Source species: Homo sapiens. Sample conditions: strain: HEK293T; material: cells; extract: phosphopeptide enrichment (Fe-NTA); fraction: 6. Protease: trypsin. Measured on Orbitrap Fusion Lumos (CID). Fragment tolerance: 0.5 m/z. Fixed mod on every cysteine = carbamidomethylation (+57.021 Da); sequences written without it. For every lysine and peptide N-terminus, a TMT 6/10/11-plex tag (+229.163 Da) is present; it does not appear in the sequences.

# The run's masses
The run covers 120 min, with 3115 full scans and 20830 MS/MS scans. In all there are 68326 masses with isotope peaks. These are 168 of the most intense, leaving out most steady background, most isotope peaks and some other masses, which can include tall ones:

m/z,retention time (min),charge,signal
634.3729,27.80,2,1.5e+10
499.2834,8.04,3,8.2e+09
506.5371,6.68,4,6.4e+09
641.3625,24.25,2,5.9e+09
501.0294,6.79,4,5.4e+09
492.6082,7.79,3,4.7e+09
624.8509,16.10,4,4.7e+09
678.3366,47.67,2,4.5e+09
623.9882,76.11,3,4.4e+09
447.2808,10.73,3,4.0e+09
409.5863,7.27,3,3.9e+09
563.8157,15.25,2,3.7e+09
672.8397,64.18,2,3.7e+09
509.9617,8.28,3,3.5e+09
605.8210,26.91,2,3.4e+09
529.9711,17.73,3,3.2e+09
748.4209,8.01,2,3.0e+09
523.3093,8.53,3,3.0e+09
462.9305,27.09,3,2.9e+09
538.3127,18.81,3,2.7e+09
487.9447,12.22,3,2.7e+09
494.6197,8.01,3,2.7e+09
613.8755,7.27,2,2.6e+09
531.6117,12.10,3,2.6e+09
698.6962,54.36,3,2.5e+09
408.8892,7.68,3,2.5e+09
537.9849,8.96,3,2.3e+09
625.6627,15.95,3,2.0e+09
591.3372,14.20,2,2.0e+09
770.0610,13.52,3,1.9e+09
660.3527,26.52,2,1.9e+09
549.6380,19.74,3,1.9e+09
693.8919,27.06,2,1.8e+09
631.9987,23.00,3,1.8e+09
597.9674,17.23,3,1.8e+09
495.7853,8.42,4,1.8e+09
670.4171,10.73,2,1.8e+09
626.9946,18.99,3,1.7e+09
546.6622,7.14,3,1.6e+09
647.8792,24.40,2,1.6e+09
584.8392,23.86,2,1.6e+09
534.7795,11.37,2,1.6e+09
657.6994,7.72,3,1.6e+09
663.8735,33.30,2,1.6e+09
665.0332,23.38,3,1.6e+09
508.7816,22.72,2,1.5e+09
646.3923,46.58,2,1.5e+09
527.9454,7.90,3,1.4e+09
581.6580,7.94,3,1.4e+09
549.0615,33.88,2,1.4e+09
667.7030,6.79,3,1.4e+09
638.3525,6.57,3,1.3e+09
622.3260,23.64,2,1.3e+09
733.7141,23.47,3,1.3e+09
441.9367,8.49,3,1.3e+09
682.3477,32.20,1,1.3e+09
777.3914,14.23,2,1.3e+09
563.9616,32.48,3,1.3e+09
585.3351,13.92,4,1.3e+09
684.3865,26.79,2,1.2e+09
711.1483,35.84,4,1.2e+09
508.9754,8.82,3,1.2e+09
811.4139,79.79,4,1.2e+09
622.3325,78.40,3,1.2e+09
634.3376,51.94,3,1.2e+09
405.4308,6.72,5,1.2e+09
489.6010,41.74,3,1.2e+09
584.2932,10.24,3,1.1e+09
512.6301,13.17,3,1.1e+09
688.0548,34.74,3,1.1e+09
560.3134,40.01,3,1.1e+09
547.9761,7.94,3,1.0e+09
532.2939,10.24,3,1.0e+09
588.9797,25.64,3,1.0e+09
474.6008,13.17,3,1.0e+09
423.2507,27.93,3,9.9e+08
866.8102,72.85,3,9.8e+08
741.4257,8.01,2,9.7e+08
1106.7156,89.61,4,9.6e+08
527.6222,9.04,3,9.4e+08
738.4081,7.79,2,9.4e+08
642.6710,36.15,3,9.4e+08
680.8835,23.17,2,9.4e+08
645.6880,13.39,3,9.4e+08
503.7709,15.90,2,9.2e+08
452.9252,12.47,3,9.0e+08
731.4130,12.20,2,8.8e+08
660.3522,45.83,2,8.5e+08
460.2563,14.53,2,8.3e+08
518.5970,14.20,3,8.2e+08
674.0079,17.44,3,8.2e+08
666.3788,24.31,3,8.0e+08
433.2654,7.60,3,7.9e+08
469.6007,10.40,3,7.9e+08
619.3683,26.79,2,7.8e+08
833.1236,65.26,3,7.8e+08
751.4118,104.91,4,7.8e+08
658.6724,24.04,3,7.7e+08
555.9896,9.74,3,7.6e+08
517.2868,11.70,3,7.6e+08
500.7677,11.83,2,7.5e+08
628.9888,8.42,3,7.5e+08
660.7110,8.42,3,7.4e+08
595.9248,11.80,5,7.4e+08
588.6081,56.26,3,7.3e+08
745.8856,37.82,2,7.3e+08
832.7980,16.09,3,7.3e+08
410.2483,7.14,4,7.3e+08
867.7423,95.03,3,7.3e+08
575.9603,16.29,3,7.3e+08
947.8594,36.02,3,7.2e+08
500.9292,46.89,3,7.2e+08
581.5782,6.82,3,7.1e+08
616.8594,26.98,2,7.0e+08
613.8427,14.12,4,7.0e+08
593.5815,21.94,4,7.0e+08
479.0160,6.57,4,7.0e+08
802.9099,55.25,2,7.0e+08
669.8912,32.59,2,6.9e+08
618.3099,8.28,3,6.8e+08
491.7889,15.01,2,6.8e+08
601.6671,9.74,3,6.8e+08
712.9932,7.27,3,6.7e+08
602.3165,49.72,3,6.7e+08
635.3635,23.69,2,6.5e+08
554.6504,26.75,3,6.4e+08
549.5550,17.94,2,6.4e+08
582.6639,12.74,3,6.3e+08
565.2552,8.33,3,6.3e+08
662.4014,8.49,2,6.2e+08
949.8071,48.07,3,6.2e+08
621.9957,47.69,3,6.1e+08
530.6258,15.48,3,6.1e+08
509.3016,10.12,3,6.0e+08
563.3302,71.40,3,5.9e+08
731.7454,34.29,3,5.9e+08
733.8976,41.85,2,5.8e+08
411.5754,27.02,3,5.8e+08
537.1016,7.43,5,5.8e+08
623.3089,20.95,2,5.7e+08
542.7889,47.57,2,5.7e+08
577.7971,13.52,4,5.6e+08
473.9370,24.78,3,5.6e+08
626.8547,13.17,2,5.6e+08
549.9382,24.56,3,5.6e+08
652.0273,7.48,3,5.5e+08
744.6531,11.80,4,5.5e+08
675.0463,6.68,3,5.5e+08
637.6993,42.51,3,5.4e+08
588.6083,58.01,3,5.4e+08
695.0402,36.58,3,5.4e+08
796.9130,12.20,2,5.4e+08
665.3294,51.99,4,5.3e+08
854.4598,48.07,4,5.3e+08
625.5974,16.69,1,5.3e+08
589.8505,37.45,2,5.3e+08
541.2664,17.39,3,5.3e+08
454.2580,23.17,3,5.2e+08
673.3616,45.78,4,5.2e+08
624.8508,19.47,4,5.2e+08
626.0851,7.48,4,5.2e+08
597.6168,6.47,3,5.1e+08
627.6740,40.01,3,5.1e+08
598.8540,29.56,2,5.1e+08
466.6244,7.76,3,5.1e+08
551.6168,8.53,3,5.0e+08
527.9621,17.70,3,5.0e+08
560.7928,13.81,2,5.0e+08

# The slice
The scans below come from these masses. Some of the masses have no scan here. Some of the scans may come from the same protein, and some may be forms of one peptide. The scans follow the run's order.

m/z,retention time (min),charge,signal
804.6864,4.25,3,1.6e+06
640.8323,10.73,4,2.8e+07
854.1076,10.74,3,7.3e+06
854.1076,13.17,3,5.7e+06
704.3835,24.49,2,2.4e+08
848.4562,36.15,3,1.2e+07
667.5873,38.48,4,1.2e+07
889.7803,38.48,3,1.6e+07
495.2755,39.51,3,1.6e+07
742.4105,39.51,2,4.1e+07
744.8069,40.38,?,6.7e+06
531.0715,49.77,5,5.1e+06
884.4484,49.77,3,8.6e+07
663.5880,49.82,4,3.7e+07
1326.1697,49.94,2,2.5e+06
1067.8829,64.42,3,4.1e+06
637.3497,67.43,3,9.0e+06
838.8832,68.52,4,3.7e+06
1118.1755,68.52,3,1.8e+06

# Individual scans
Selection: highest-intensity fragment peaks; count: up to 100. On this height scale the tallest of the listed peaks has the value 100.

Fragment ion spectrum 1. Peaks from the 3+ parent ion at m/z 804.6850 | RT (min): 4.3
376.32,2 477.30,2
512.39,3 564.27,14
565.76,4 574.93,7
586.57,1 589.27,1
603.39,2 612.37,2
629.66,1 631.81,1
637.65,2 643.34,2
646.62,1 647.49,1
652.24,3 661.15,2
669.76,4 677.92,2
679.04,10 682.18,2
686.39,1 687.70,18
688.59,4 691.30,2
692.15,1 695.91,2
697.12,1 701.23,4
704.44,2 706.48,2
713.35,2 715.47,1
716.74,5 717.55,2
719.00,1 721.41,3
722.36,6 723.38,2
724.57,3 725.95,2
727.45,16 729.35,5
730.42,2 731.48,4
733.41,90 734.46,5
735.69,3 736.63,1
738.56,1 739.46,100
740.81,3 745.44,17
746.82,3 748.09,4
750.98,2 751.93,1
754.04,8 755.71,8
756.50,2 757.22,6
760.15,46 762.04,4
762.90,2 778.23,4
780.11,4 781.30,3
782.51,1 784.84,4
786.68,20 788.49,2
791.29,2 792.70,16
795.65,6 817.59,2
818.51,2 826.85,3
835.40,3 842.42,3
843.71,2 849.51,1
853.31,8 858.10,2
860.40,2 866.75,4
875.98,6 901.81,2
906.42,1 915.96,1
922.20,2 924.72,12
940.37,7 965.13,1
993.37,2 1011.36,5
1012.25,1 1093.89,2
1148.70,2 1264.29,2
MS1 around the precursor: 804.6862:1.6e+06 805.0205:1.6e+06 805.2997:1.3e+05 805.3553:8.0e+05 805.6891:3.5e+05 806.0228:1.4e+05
Peak identities: 564.27 is y3, 652.24 is b10-H3PO4++, 687.70 is y11++, 695.91 is b11-H3PO4++, 701.23 is b10++, 722.36 is y12-H3PO4++, 731.48 is b12-H3PO4++, 835.40 is y6-H2O, 875.98 is b15-H3PO4++, 924.72 is b15++, 940.37 is b7-H3PO4, 993.37 is y8-H2O, 1011.36 is y8, 1012.25 is y8 isotope
Ranked matches: {"RGSSSS(+79.97)S(+79.97)PEHSASSDSTK": "50%", "RGS(+79.97)SSSS(+79.97)PEHSASSDSTK": "20%", "RGSSS(+79.97)SS(+79.97)PEHSASSDSTK": "10%", "RGSS(+79.97)SSS(+79.97)PEHSASSDSTK": "10%"}

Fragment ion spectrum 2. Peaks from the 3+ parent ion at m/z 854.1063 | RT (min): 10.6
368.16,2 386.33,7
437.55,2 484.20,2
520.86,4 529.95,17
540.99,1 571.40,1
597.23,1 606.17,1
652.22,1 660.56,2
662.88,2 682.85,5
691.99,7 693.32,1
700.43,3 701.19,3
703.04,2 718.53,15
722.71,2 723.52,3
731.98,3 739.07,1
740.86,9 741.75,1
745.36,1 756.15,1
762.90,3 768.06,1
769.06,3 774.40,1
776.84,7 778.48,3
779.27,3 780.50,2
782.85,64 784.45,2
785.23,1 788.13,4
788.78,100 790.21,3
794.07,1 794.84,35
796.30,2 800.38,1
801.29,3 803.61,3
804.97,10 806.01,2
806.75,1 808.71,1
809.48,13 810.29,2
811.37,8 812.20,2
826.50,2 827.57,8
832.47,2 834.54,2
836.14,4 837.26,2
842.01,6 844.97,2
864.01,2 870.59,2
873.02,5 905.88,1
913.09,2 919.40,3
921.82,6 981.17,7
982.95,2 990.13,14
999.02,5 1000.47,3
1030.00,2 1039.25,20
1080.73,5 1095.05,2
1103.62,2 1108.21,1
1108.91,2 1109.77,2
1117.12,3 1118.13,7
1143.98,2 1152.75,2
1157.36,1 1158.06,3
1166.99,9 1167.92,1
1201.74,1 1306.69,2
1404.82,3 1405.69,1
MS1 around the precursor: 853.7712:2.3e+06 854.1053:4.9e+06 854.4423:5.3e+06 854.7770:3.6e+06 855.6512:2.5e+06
Peak identities: 386.33 is b2-H3PO4, 484.20 is b2, 529.95 is y8++, 691.99 is y12-H3PO4++, 700.43 is y5-H2O, 718.53 is y5, 740.86 is y12++, 794.84 is b12-H3PO4++, 873.02 is b13-H3PO4++, 990.13 is y16-H3PO4++, 1039.25 is y16++, 1080.73 is b6, 1404.82 is b10-H3PO4, 1405.69 is b10-H3PO4 isotope
Ranked matches: {"SS(+79.97)PAAKPGST(+79.97)PSRPSSAK": "80%", "SS(+79.97)PAAKPGS(+79.97)TPSRPSSAK": "10%", "S(+79.97)SPAAKPGST(+79.97)PSRPSSAK": "5%"}

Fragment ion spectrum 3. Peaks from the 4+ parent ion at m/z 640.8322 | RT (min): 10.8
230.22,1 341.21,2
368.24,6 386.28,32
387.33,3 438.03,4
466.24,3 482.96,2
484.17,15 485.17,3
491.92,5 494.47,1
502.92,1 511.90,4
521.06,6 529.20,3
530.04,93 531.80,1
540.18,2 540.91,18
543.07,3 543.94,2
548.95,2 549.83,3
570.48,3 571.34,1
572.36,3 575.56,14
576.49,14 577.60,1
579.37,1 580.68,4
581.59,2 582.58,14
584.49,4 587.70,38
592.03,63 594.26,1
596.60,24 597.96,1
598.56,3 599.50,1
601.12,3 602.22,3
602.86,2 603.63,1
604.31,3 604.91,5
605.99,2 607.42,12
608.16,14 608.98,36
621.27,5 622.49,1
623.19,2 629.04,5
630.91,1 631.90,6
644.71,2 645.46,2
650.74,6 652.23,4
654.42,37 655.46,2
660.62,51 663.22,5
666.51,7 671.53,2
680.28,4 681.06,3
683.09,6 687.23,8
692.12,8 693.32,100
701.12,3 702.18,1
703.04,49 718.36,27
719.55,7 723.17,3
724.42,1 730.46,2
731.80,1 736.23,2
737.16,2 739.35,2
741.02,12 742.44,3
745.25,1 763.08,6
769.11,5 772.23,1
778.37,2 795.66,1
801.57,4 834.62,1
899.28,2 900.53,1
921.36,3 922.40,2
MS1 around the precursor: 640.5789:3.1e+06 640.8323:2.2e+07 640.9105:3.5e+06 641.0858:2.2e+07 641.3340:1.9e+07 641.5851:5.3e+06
Peak identities: 386.28 is b2-H3PO4, 387.33 is b2-H3PO4 isotope, 466.24 is b2-H2O, 484.17 is b2, 485.17 is b2 isotope, 491.92 is b6-H3PO4++, 530.04 is y8++, 582.58 is b13-H3PO4+++, 621.27 is y4, 652.23 is b4, 687.23 is y16-H2O+++, 692.12 is y12-H3PO4++ or y11++, 693.32 is y16+++, 703.04 is b10-H3PO4++, 718.36 is y5, 719.55 is y5 isotope, 741.02 is y12++
Ranked matches: {"SS(+79.97)PAAKPGST(+79.97)PSRPSSAK": "50%", "S(+79.97)SPAAKPGST(+79.97)PSRPSSAK": "20%", "SS(+79.97)PAAKPGS(+79.97)TPSRPSSAK": "15%", "S(+79.97)SPAAKPGS(+79.97)TPSRPSSAK": "5%"}

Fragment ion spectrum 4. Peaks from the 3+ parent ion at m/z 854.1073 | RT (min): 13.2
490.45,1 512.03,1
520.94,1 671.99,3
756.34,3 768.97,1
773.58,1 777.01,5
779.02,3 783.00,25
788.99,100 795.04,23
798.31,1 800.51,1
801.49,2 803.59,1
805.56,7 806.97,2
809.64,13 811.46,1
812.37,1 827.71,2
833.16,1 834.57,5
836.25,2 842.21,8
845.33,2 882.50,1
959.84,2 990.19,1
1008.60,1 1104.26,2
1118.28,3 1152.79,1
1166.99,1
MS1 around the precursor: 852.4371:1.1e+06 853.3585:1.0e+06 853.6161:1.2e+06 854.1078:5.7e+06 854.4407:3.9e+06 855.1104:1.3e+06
Peak identities: 795.04 is b12-H2O++
Ranked matches: {"SS(+79.97)PAAKPGSTPSRPSS(+79.97)AK": "20%", "SS(+79.97)PAAKPGSTPSRPS(+79.97)SAK": "10%", "SSPAAKPGSTPS(+79.97)RPSS(+79.97)AK": "10%", "SSPAAKPGST(+79.97)PSRPSS(+79.97)AK": "10%"}

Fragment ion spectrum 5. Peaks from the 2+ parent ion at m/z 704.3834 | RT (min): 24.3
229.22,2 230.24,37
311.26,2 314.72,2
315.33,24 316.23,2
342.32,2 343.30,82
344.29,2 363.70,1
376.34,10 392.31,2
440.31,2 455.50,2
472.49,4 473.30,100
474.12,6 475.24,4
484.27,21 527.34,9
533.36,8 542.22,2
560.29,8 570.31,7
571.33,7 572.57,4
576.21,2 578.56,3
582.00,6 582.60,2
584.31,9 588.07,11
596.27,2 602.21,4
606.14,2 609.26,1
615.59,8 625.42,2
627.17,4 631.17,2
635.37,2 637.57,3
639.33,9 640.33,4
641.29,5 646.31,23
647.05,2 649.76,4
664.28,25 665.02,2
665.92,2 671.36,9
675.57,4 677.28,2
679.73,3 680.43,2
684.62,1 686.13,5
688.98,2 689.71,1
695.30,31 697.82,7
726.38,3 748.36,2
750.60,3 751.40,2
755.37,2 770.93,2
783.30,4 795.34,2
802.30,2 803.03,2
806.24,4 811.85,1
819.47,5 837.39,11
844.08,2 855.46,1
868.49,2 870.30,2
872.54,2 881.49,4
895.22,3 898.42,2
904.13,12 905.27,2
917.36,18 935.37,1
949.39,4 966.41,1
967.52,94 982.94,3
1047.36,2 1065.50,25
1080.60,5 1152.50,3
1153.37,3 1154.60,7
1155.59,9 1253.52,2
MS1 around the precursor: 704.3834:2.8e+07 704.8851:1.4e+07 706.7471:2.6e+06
Peak identities: 315.33 is a1, 343.30 is b1, 376.34 is y1, 473.30 is y2, 474.12 is y2 isotope, 484.27 is y8-H3PO4++, 527.34 is b3, 533.36 is y8++, 560.29 is y3, 584.31 is b4, 639.33 is y4-H2O, 695.30 is precursor-H2O++, 726.38 is y5-H3PO4, 837.39 is b7-H3PO4, 881.49 is y6, 917.36 is b7-H2O, 967.52 is y8-H3PO4, 1065.50 is y8
Ranked matches: {"LPSGS(+79.97)PSPK": "70%", "LPSGSPS(+79.97)PK": "25%"}

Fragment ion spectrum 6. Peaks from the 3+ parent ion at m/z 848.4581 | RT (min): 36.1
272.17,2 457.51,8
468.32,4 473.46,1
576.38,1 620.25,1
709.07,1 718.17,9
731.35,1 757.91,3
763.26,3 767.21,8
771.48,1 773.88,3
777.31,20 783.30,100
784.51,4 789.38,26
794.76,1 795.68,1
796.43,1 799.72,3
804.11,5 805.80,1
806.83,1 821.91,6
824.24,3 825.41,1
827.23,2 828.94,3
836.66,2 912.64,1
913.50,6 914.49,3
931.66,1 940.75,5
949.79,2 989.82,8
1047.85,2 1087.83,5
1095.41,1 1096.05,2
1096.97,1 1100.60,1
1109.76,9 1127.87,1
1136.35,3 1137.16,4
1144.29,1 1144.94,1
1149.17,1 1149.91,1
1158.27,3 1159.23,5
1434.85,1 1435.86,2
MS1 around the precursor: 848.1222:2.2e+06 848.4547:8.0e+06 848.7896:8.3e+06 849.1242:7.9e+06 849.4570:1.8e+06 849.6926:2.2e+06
Peak identities: 457.51 is b5-H3PO4++, 468.32 is y4, 718.17 is y12-H3PO4++ or y11++, 767.21 is y12++, 913.50 is b5-H3PO4, 914.49 is b5-H3PO4 isotope, 989.82 is b13-H3PO4++, 1087.83 is b15-H3PO4++, 1109.76 is b7-H3PO4, 1136.35 is b16-H3PO4++, 1434.85 is y12-H3PO4
Ranked matches: {"GGEKT(+79.97)PVSGSLKS(+79.97)PVPR": "35%", "GGEKT(+79.97)PVSGS(+79.97)LKSPVPR": "20%", "GGEKTPVS(+79.97)GSLKS(+79.97)PVPR": "20%", "GGEKTPVS(+79.97)GS(+79.97)LKSPVPR": "15%"}

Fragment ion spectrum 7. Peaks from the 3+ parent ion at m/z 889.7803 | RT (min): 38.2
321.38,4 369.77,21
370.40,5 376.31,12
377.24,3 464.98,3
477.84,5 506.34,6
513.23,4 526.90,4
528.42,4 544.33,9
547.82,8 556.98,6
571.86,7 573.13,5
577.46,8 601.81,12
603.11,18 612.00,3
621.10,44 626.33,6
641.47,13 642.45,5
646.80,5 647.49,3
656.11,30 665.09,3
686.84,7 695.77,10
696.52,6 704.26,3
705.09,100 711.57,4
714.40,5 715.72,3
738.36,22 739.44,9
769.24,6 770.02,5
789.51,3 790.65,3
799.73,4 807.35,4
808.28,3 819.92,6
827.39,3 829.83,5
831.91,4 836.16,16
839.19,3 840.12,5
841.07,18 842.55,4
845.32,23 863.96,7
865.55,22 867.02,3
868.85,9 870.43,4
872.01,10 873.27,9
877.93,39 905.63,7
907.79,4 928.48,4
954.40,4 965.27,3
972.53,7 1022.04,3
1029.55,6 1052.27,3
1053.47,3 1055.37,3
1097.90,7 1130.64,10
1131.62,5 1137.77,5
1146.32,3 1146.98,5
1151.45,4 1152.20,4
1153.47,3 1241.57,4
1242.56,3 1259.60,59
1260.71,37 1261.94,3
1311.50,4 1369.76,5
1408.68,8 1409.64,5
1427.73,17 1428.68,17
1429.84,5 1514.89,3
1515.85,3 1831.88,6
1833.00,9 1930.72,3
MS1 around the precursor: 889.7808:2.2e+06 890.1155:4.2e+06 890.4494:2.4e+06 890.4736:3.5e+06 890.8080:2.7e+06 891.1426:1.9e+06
Peak identities: 369.77 is y5++, 376.31 is y1, 377.24 is y1 isotope, 477.84 is y7-H3PO4++, 513.23 is b3, 528.42 is y8-H3PO4++, 544.33 is y3, 571.86 is y9-H3PO4++, 621.10 is y9++ or b10-H2O++, 626.33 is b4, 641.47 is y4, 642.45 is y4 isotope, 656.11 is y10++ or y11-H3PO4++, 695.77 is y11-H2O++, 705.09 is y11++, 714.40 is b12++, 738.36 is y5, 739.44 is y5 isotope, 819.92 is y13++, 827.39 is b6, 870.43 is y14++, 872.01 is y15-H3PO4++, 873.27 is b15-H2O++ or b15-NH3++, 928.48 is b7, 972.53 is y17-H3PO4++, 1029.55 is b8, 1130.64 is b9, 1131.62 is b9 isotope, 1153.47 is y8, 1259.60 is b10, 1260.71 is b10 isotope, 1311.50 is y10, 1408.68 is y11, 1409.64 is y11 isotope, 1427.73 is b12, 1428.68 is b12 isotope, 1514.89 is b13, 1515.85 is b13 isotope, 1831.88 is b16-H3PO4
Ranked matches: {"SPVLSNTTTEPASTM(+15.99)S(+79.97)PPPAK": "98%"}

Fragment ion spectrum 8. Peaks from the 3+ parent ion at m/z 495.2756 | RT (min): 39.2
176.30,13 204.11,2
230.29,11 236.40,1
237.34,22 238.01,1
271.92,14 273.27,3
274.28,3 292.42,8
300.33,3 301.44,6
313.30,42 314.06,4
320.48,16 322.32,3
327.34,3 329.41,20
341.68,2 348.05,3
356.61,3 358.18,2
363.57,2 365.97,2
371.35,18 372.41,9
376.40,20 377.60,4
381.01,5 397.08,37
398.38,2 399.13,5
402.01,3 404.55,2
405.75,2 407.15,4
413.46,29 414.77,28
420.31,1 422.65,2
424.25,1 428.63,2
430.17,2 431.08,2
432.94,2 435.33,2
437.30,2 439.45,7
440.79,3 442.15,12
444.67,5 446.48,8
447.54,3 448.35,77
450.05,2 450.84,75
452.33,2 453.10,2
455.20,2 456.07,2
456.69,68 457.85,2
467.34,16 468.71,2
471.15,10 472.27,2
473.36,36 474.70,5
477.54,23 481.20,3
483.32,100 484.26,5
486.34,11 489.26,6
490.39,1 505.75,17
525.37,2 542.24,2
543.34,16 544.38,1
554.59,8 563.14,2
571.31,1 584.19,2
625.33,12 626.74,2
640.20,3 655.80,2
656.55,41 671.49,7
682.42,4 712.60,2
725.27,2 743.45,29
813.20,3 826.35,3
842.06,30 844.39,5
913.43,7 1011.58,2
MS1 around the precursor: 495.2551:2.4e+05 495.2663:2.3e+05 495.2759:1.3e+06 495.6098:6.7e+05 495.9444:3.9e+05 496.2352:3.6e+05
Peak identities: 237.34 is y2++, 271.92 is y3-H3PO4++, 322.32 is y4-H3PO4++, 371.35 is y4++, 376.40 is y1, 414.77 is y5++, 471.15 is y6++, 473.36 is y2, 505.75 is b8-H3PO4++, 543.34 is b3, 544.38 is b3 isotope, 656.55 is b4, 743.45 is b5, 1011.58 is b7
Ranked matches: {"DVVLSTS(+79.97)PK": "99%"}

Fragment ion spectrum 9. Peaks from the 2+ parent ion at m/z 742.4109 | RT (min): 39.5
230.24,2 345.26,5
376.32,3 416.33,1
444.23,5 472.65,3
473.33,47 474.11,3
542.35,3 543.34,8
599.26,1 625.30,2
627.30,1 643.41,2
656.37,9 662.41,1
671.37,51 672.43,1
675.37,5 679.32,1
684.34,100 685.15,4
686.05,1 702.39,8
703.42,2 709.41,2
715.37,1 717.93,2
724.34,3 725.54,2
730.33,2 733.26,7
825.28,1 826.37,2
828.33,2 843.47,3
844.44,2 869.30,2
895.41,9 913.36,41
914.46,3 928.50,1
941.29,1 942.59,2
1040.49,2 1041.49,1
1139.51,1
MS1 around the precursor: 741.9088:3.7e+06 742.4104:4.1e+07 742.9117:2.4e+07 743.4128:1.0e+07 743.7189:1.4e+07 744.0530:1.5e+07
Same neutral mass as scan 8, at another charge and at about the same time. Shared peaks include scan 8's b3, b4, y1 and y2.
Peak identities: 345.26 is b1, 376.32 is y1, 444.23 is b2, 473.33 is y2, 542.35 is y3-H3PO4, 543.34 is b3, 643.41 is y4-H3PO4, 656.37 is b4, 724.34 is y4-NH3, 730.33 is y5-H3PO4, 843.47 is y6-H3PO4, 942.59 is y7-H3PO4
Ranked matches: {"DVVLSTS(+79.97)PK": "98%"}

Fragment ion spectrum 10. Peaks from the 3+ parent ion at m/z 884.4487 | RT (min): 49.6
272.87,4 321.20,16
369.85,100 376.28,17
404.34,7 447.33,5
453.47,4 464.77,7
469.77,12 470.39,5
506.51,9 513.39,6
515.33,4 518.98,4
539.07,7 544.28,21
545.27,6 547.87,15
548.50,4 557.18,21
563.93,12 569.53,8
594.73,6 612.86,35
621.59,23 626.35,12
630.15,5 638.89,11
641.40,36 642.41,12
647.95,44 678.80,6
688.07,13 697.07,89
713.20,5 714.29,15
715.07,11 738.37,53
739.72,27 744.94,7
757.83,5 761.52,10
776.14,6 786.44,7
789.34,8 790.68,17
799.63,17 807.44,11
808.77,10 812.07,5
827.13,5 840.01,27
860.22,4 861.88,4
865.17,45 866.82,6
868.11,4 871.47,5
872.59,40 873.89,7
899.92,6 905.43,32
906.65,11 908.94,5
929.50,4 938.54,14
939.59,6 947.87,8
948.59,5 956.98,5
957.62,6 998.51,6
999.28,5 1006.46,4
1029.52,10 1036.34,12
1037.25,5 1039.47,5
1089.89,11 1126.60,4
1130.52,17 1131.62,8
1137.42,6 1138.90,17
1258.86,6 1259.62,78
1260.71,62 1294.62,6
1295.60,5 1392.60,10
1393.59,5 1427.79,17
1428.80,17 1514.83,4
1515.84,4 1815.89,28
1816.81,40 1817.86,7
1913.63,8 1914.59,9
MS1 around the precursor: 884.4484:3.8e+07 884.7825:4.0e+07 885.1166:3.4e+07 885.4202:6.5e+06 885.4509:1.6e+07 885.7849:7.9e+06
Relative to scan 7, the neutral mass is about 15.99 Da lighter. Recurring here: scan 7's b12, b12++, b13, y1, y3, y4, y5 and y5++. Moved by the same mass, divided by the ion's charge: scan 7's y8 to 1137.42, y11 to 1392.60, y11++ to 697.07, y13++ to 812.07.
Peak identities: 321.20 is y4++, 369.85 is y5++, 376.28 is y1, 404.34 is y6-H3PO4++, 447.33 is y2, 469.77 is y7-H3PO4++, 513.39 is b3, 544.28 is y3, 545.27 is y3 isotope, 563.93 is y9-H3PO4++, 612.86 is y9++, 621.59 is b10-H2O++, 626.35 is b4, 641.40 is y4, 642.41 is y4 isotope, 647.95 is y11-H3PO4++ or y10++, 678.80 is b11++, 697.07 is y11++, 714.29 is b12++, 738.37 is y5, 757.83 is b13++, 761.52 is y12++, 799.63 is b14-H2O++, 807.44 is y6-H3PO4, 808.77 is b14++, 812.07 is y13++, 865.17 is b15-H2O++, 873.89 is b15++, 905.43 is y6, 938.54 is y7-H3PO4, 939.59 is y7-H3PO4 isotope, 948.59 is b16-H2O++, 956.98 is b17-H3PO4++, 1029.52 is b8, 1036.34 is y7, 1037.25 is y7 isotope, 1039.47 is y8-H3PO4, 1089.89 is b20-H3PO4++, 1126.60 is y9-H3PO4, 1130.52 is b9, 1131.62 is b9 isotope, 1137.42 is y8, 1138.90 is b20++, 1259.62 is b10, 1260.71 is b10 isotope, 1294.62 is y11-H3PO4, 1392.60 is y11, 1393.59 is y11 isotope, 1427.79 is b12, 1428.80 is b12 isotope, 1514.83 is b13, 1515.84 is b13 isotope, 1815.89 is b16-H3PO4
Ranked matches: {"SPVLSNTTTEPASTMS(+79.97)PPPAK": "99%"}

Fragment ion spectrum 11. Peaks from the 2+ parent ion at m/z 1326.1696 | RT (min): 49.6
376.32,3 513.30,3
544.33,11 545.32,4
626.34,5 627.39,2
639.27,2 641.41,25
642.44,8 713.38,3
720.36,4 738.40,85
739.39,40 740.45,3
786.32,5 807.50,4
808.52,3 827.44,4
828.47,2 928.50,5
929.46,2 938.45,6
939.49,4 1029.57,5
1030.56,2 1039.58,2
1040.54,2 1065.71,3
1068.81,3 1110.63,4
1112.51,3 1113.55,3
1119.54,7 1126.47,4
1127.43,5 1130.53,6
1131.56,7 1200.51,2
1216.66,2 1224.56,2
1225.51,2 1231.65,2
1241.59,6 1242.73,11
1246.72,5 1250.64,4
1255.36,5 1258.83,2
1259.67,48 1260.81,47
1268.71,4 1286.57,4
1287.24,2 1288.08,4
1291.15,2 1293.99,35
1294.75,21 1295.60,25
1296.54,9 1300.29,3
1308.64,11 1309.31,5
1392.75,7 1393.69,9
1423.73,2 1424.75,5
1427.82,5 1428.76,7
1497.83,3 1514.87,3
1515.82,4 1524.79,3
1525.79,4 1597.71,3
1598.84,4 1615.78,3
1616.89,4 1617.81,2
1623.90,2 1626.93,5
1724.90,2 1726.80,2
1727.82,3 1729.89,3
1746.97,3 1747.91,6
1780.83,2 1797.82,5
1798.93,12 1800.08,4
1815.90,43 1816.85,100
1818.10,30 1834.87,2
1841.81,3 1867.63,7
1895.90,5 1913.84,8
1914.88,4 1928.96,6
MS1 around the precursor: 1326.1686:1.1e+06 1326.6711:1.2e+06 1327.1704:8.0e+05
Same neutral mass as scan 10, at another charge and at about the same time. The peaks in common include that scan's b10, b12, b13, y1, y3, y4, y5 and y11.
Peak identities: 376.32 is y1, 513.30 is b3, 544.33 is y3, 545.32 is y3 isotope, 626.34 is b4, 627.39 is b4 isotope, 641.41 is y4, 642.44 is y4 isotope, 713.38 is b5, 720.36 is y5-H2O, 738.40 is y5, 739.39 is y5 isotope, 807.50 is y6-H3PO4, 827.44 is b6, 828.47 is b6 isotope, 928.50 is b7, 929.46 is b7 isotope, 938.45 is y7-H3PO4, 939.49 is y7-H3PO4 isotope, 1029.57 is b8, 1030.56 is b8 isotope, 1039.58 is y8-H3PO4, 1112.51 is b9-H2O, 1126.47 is y9-H3PO4, 1130.53 is b9, 1224.56 is y9, 1225.51 is y9 isotope, 1231.65 is a10, 1241.59 is b10-H2O, 1242.73 is b10-NH3, 1259.67 is b10, 1260.81 is b10 isotope, 1295.60 is y10, 1296.54 is y10 isotope, 1392.75 is y11, 1423.73 is y12-H3PO4, 1427.82 is b12, 1497.83 is b13-NH3, 1514.87 is b13, 1524.79 is y13-H3PO4, 1597.71 is b14-H2O, 1598.84 is b14-NH3, 1615.78 is b14, 1726.80 is y15-H3PO4, 1727.82 is y15-H3PO4 isotope, 1729.89 is b15-NH3, 1746.97 is b15, 1815.90 is b16-H3PO4, 1895.90 is b16-H2O, 1913.84 is b16, 1914.88 is b16 isotope
Ranked matches: {"SPVLSNTTTEPASTMS(+79.97)PPPAK": "99%"}

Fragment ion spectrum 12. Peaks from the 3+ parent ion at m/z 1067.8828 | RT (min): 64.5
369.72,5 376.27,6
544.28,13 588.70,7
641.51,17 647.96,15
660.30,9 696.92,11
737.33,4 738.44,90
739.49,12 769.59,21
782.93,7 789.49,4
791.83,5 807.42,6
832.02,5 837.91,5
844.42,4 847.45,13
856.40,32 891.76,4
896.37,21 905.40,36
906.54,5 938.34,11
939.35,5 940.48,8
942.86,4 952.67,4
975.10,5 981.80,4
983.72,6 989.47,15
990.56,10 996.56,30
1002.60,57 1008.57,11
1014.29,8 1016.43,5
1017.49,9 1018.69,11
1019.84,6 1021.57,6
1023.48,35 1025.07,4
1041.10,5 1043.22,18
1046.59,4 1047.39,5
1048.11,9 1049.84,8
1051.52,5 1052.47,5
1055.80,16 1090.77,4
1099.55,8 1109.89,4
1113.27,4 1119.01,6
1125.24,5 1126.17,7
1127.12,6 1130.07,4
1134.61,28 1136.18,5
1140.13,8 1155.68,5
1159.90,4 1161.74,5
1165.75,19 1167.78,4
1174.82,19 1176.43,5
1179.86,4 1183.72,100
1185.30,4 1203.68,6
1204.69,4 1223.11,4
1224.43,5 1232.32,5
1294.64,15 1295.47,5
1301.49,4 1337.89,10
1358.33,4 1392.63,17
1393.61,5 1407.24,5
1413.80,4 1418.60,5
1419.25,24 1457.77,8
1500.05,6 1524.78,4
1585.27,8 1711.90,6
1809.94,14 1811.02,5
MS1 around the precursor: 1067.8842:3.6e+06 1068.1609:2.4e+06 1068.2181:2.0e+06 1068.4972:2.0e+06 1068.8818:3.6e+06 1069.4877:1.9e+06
Compared with scan 11, the neutral mass is about 550.30 Da heavier. Shared peaks include scan 11's y1, y3, y4, y5 and y11. Moved by the same mass: that scan's b10 to 1809.94 (b12 here).
Peak identities: 369.72 is y5++, 376.27 is y1, 544.28 is y3, 641.51 is y4, 647.96 is y11-H3PO4++, 696.92 is y11++, 738.44 is y5, 739.49 is y5 isotope, 769.59 is b3-H3PO4, 807.42 is y6-H3PO4, 856.40 is b12-H3PO4++, 896.37 is b12-H2O++, 905.40 is y6, 906.54 is y6 isotope, 940.48 is b14-H3PO4++, 989.47 is b14++, 1046.59 is b5-NH3, 1119.01 is y20-H3PO4++, 1140.13 is b17-H2O++, 1165.75 is b7-H3PO4, 1183.72 is b18-H3PO4++, 1232.32 is b19-H3PO4++, 1294.64 is y11-H3PO4, 1392.63 is y11, 1393.61 is y11 isotope, 1413.80 is b22++, 1524.78 is y13-H3PO4, 1711.90 is b12-H3PO4, 1809.94 is b12, 1811.02 is b12 isotope
Ranked matches: {"LKS(+79.97)PVLSNTTTEPASTMS(+79.97)PPPAK": "65%", "LKS(+79.97)PVLSNTTTEPAST(+79.97)MSPPPAK": "15%", "LKS(+79.97)PVLSNTTTEPAS(+79.97)TMSPPPAK": "10%", "LKSPVLS(+79.97)NTTTEPASTMS(+79.97)PPPAK": "5%"}

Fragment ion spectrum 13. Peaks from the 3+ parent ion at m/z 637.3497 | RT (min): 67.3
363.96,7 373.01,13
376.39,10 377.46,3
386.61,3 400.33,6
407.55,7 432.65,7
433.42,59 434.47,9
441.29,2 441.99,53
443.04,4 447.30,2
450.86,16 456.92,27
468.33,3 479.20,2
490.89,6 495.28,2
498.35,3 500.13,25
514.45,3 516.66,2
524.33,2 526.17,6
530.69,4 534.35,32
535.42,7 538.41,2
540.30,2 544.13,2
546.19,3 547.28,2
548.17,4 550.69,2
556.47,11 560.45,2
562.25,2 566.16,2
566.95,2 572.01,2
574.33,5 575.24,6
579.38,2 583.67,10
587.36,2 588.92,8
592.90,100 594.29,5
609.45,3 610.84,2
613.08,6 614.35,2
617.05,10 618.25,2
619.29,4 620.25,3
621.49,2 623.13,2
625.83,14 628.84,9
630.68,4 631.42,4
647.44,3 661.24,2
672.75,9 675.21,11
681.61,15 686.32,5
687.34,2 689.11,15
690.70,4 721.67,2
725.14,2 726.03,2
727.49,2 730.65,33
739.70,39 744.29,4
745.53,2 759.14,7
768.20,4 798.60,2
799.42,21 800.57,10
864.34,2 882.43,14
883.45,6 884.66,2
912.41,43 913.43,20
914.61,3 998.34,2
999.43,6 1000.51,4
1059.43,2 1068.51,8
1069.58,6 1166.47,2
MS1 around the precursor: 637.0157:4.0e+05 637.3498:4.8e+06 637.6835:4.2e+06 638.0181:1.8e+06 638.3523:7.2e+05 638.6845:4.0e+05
Peak identities: 373.01 is y5++, 376.39 is y1, 377.46 is y1 isotope, 433.42 is y2, 434.47 is y2 isotope, 450.86 is y7-H3PO4++, 456.92 is b7++, 500.13 is y7++ or b8++, 514.45 is b3, 534.35 is y3, 535.42 is y3 isotope, 556.47 is y8++, 583.67 is b9++ or b10-H3PO4++, 647.44 is y4, 686.32 is b5, 687.34 is b5 isotope, 689.11 is b11++, 730.65 is b12-H2O++, 739.70 is b12++, 799.42 is b6, 800.57 is b6 isotope, 912.41 is b7, 913.43 is b7 isotope, 999.43 is b8, 1000.51 is b8 isotope, 1068.51 is b9-H3PO4, 1069.58 is b9-H3PO4 isotope, 1166.47 is b9
Ranked matches: {"NIGN(+0.98)GIISS(+79.97)PLTGK": "45%", "N(+0.98)IGNGIISS(+79.97)PLTGK": "20%"}

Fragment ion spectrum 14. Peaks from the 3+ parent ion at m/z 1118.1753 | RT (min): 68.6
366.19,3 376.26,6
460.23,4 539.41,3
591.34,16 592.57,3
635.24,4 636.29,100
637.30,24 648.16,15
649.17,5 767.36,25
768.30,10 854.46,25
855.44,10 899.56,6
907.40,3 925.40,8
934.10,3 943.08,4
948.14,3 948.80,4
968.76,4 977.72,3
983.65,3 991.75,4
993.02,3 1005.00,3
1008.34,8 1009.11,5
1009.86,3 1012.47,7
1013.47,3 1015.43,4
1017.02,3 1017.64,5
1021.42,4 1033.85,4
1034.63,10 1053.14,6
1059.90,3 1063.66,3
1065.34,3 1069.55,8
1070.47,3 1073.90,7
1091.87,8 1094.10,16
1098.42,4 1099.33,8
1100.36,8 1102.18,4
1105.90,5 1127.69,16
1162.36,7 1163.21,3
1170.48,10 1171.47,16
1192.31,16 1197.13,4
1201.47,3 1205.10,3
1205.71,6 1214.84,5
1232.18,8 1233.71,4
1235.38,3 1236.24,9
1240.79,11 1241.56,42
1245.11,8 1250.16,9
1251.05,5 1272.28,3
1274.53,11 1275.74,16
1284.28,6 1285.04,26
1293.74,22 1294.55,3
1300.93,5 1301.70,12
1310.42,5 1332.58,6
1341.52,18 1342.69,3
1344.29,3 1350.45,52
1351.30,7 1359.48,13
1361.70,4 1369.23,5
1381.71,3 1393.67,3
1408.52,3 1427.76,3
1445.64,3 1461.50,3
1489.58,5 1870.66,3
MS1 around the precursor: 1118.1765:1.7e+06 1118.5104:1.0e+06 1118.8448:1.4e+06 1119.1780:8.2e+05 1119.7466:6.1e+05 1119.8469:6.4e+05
Peak identities: 376.26 is y1, 460.23 is b2, 539.41 is y2, 591.34 is b3, 636.29 is y3, 637.30 is y3 isotope, 648.16 is b4, 649.17 is b4 isotope, 767.36 is y4, 768.30 is y4 isotope, 854.46 is y5, 899.56 is b16-H3PO4++, 907.40 is y6-H2O, 925.40 is y6, 943.08 is b17-H3PO4++, 1008.34 is b8-H3PO4, 1012.47 is y7, 1013.47 is y7 isotope, 1091.87 is b19++, 1127.69 is b20++, 1170.48 is y9, 1171.47 is b21++, 1250.16 is b23++, 1274.53 is b10, 1285.04 is b24-H2O++ or b24-NH3++, 1293.74 is b24++, 1332.58 is y25-H3PO4++, 1350.45 is b25-H2O++, 1359.48 is b25++, 1361.70 is b11, 1381.71 is y25++
Ranked matches: {"TEMGPPPS(+79.97)PASTCSDASSIASSASMPYK": "90%"}

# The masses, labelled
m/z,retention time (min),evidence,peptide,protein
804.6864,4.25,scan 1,RGSSSS(+79.97)S(+79.97)PEHSASSDSTK (site uncertain),USP36
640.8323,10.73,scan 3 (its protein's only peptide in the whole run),SS(+79.97)PAAKPGST(+79.97)PSRPSSAK (site uncertain),MAPRE2 (rests on one peptide)
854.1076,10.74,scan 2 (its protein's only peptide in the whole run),SS(+79.97)PAAKPGST(+79.97)PSRPSSAK (site uncertain),MAPRE2 (rests on one peptide)
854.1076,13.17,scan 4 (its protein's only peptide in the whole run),SS(+79.97)PAAKPGSTPSRPSS(+79.97)AK (only a guess),"MAPRE2, if the peptide is right (rests on one peptide)"
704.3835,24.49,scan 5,LPSGS(+79.97)PSPK (site uncertain),USP36
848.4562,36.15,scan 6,GGEKT(+79.97)PVSGSLKS(+79.97)PVPR (site uncertain),THOC2
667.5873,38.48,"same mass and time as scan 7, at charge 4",SPVLSNTTTEPASTM(+15.99)S(+79.97)PPPAK,USP36
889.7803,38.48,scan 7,SPVLSNTTTEPASTM(+15.99)S(+79.97)PPPAK,USP36
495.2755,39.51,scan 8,DVVLSTS(+79.97)PK,USP36
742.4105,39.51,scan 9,DVVLSTS(+79.97)PK,USP36
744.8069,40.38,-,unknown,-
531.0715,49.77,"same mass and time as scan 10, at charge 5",SPVLSNTTTEPASTMS(+79.97)PPPAK,USP36
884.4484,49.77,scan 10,SPVLSNTTTEPASTMS(+79.97)PPPAK,USP36
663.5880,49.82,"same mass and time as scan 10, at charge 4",SPVLSNTTTEPASTMS(+79.97)PPPAK,USP36
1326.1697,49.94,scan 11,SPVLSNTTTEPASTMS(+79.97)PPPAK,USP36
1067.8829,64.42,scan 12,LKS(+79.97)PVLSNTTTEPASTMS(+79.97)PPPAK (site uncertain),USP36
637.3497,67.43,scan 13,NIGN(+0.98)GIISS(+79.97)PLTGK (only a guess),"USP36, if the peptide is right"
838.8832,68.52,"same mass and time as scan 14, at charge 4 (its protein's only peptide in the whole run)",TEMGPPPS(+79.97)PASTCSDASSIASSASMPYK,UBR5 (rests on one peptide)
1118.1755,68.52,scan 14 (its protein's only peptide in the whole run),TEMGPPPS(+79.97)PASTCSDASSIASSASMPYK,UBR5 (rests on one peptide)

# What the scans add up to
- Scans 1, 5, 7, 8, 9, 10, 11 and 12: 5 peptides of Ubiquitin carboxyl-terminal hydrolase 36 (USP36, Q9P275). These scans cover residues 509-517, 576-584, 608-625 and 665-687 of its 1123 residues. Scan 13 may belong here too.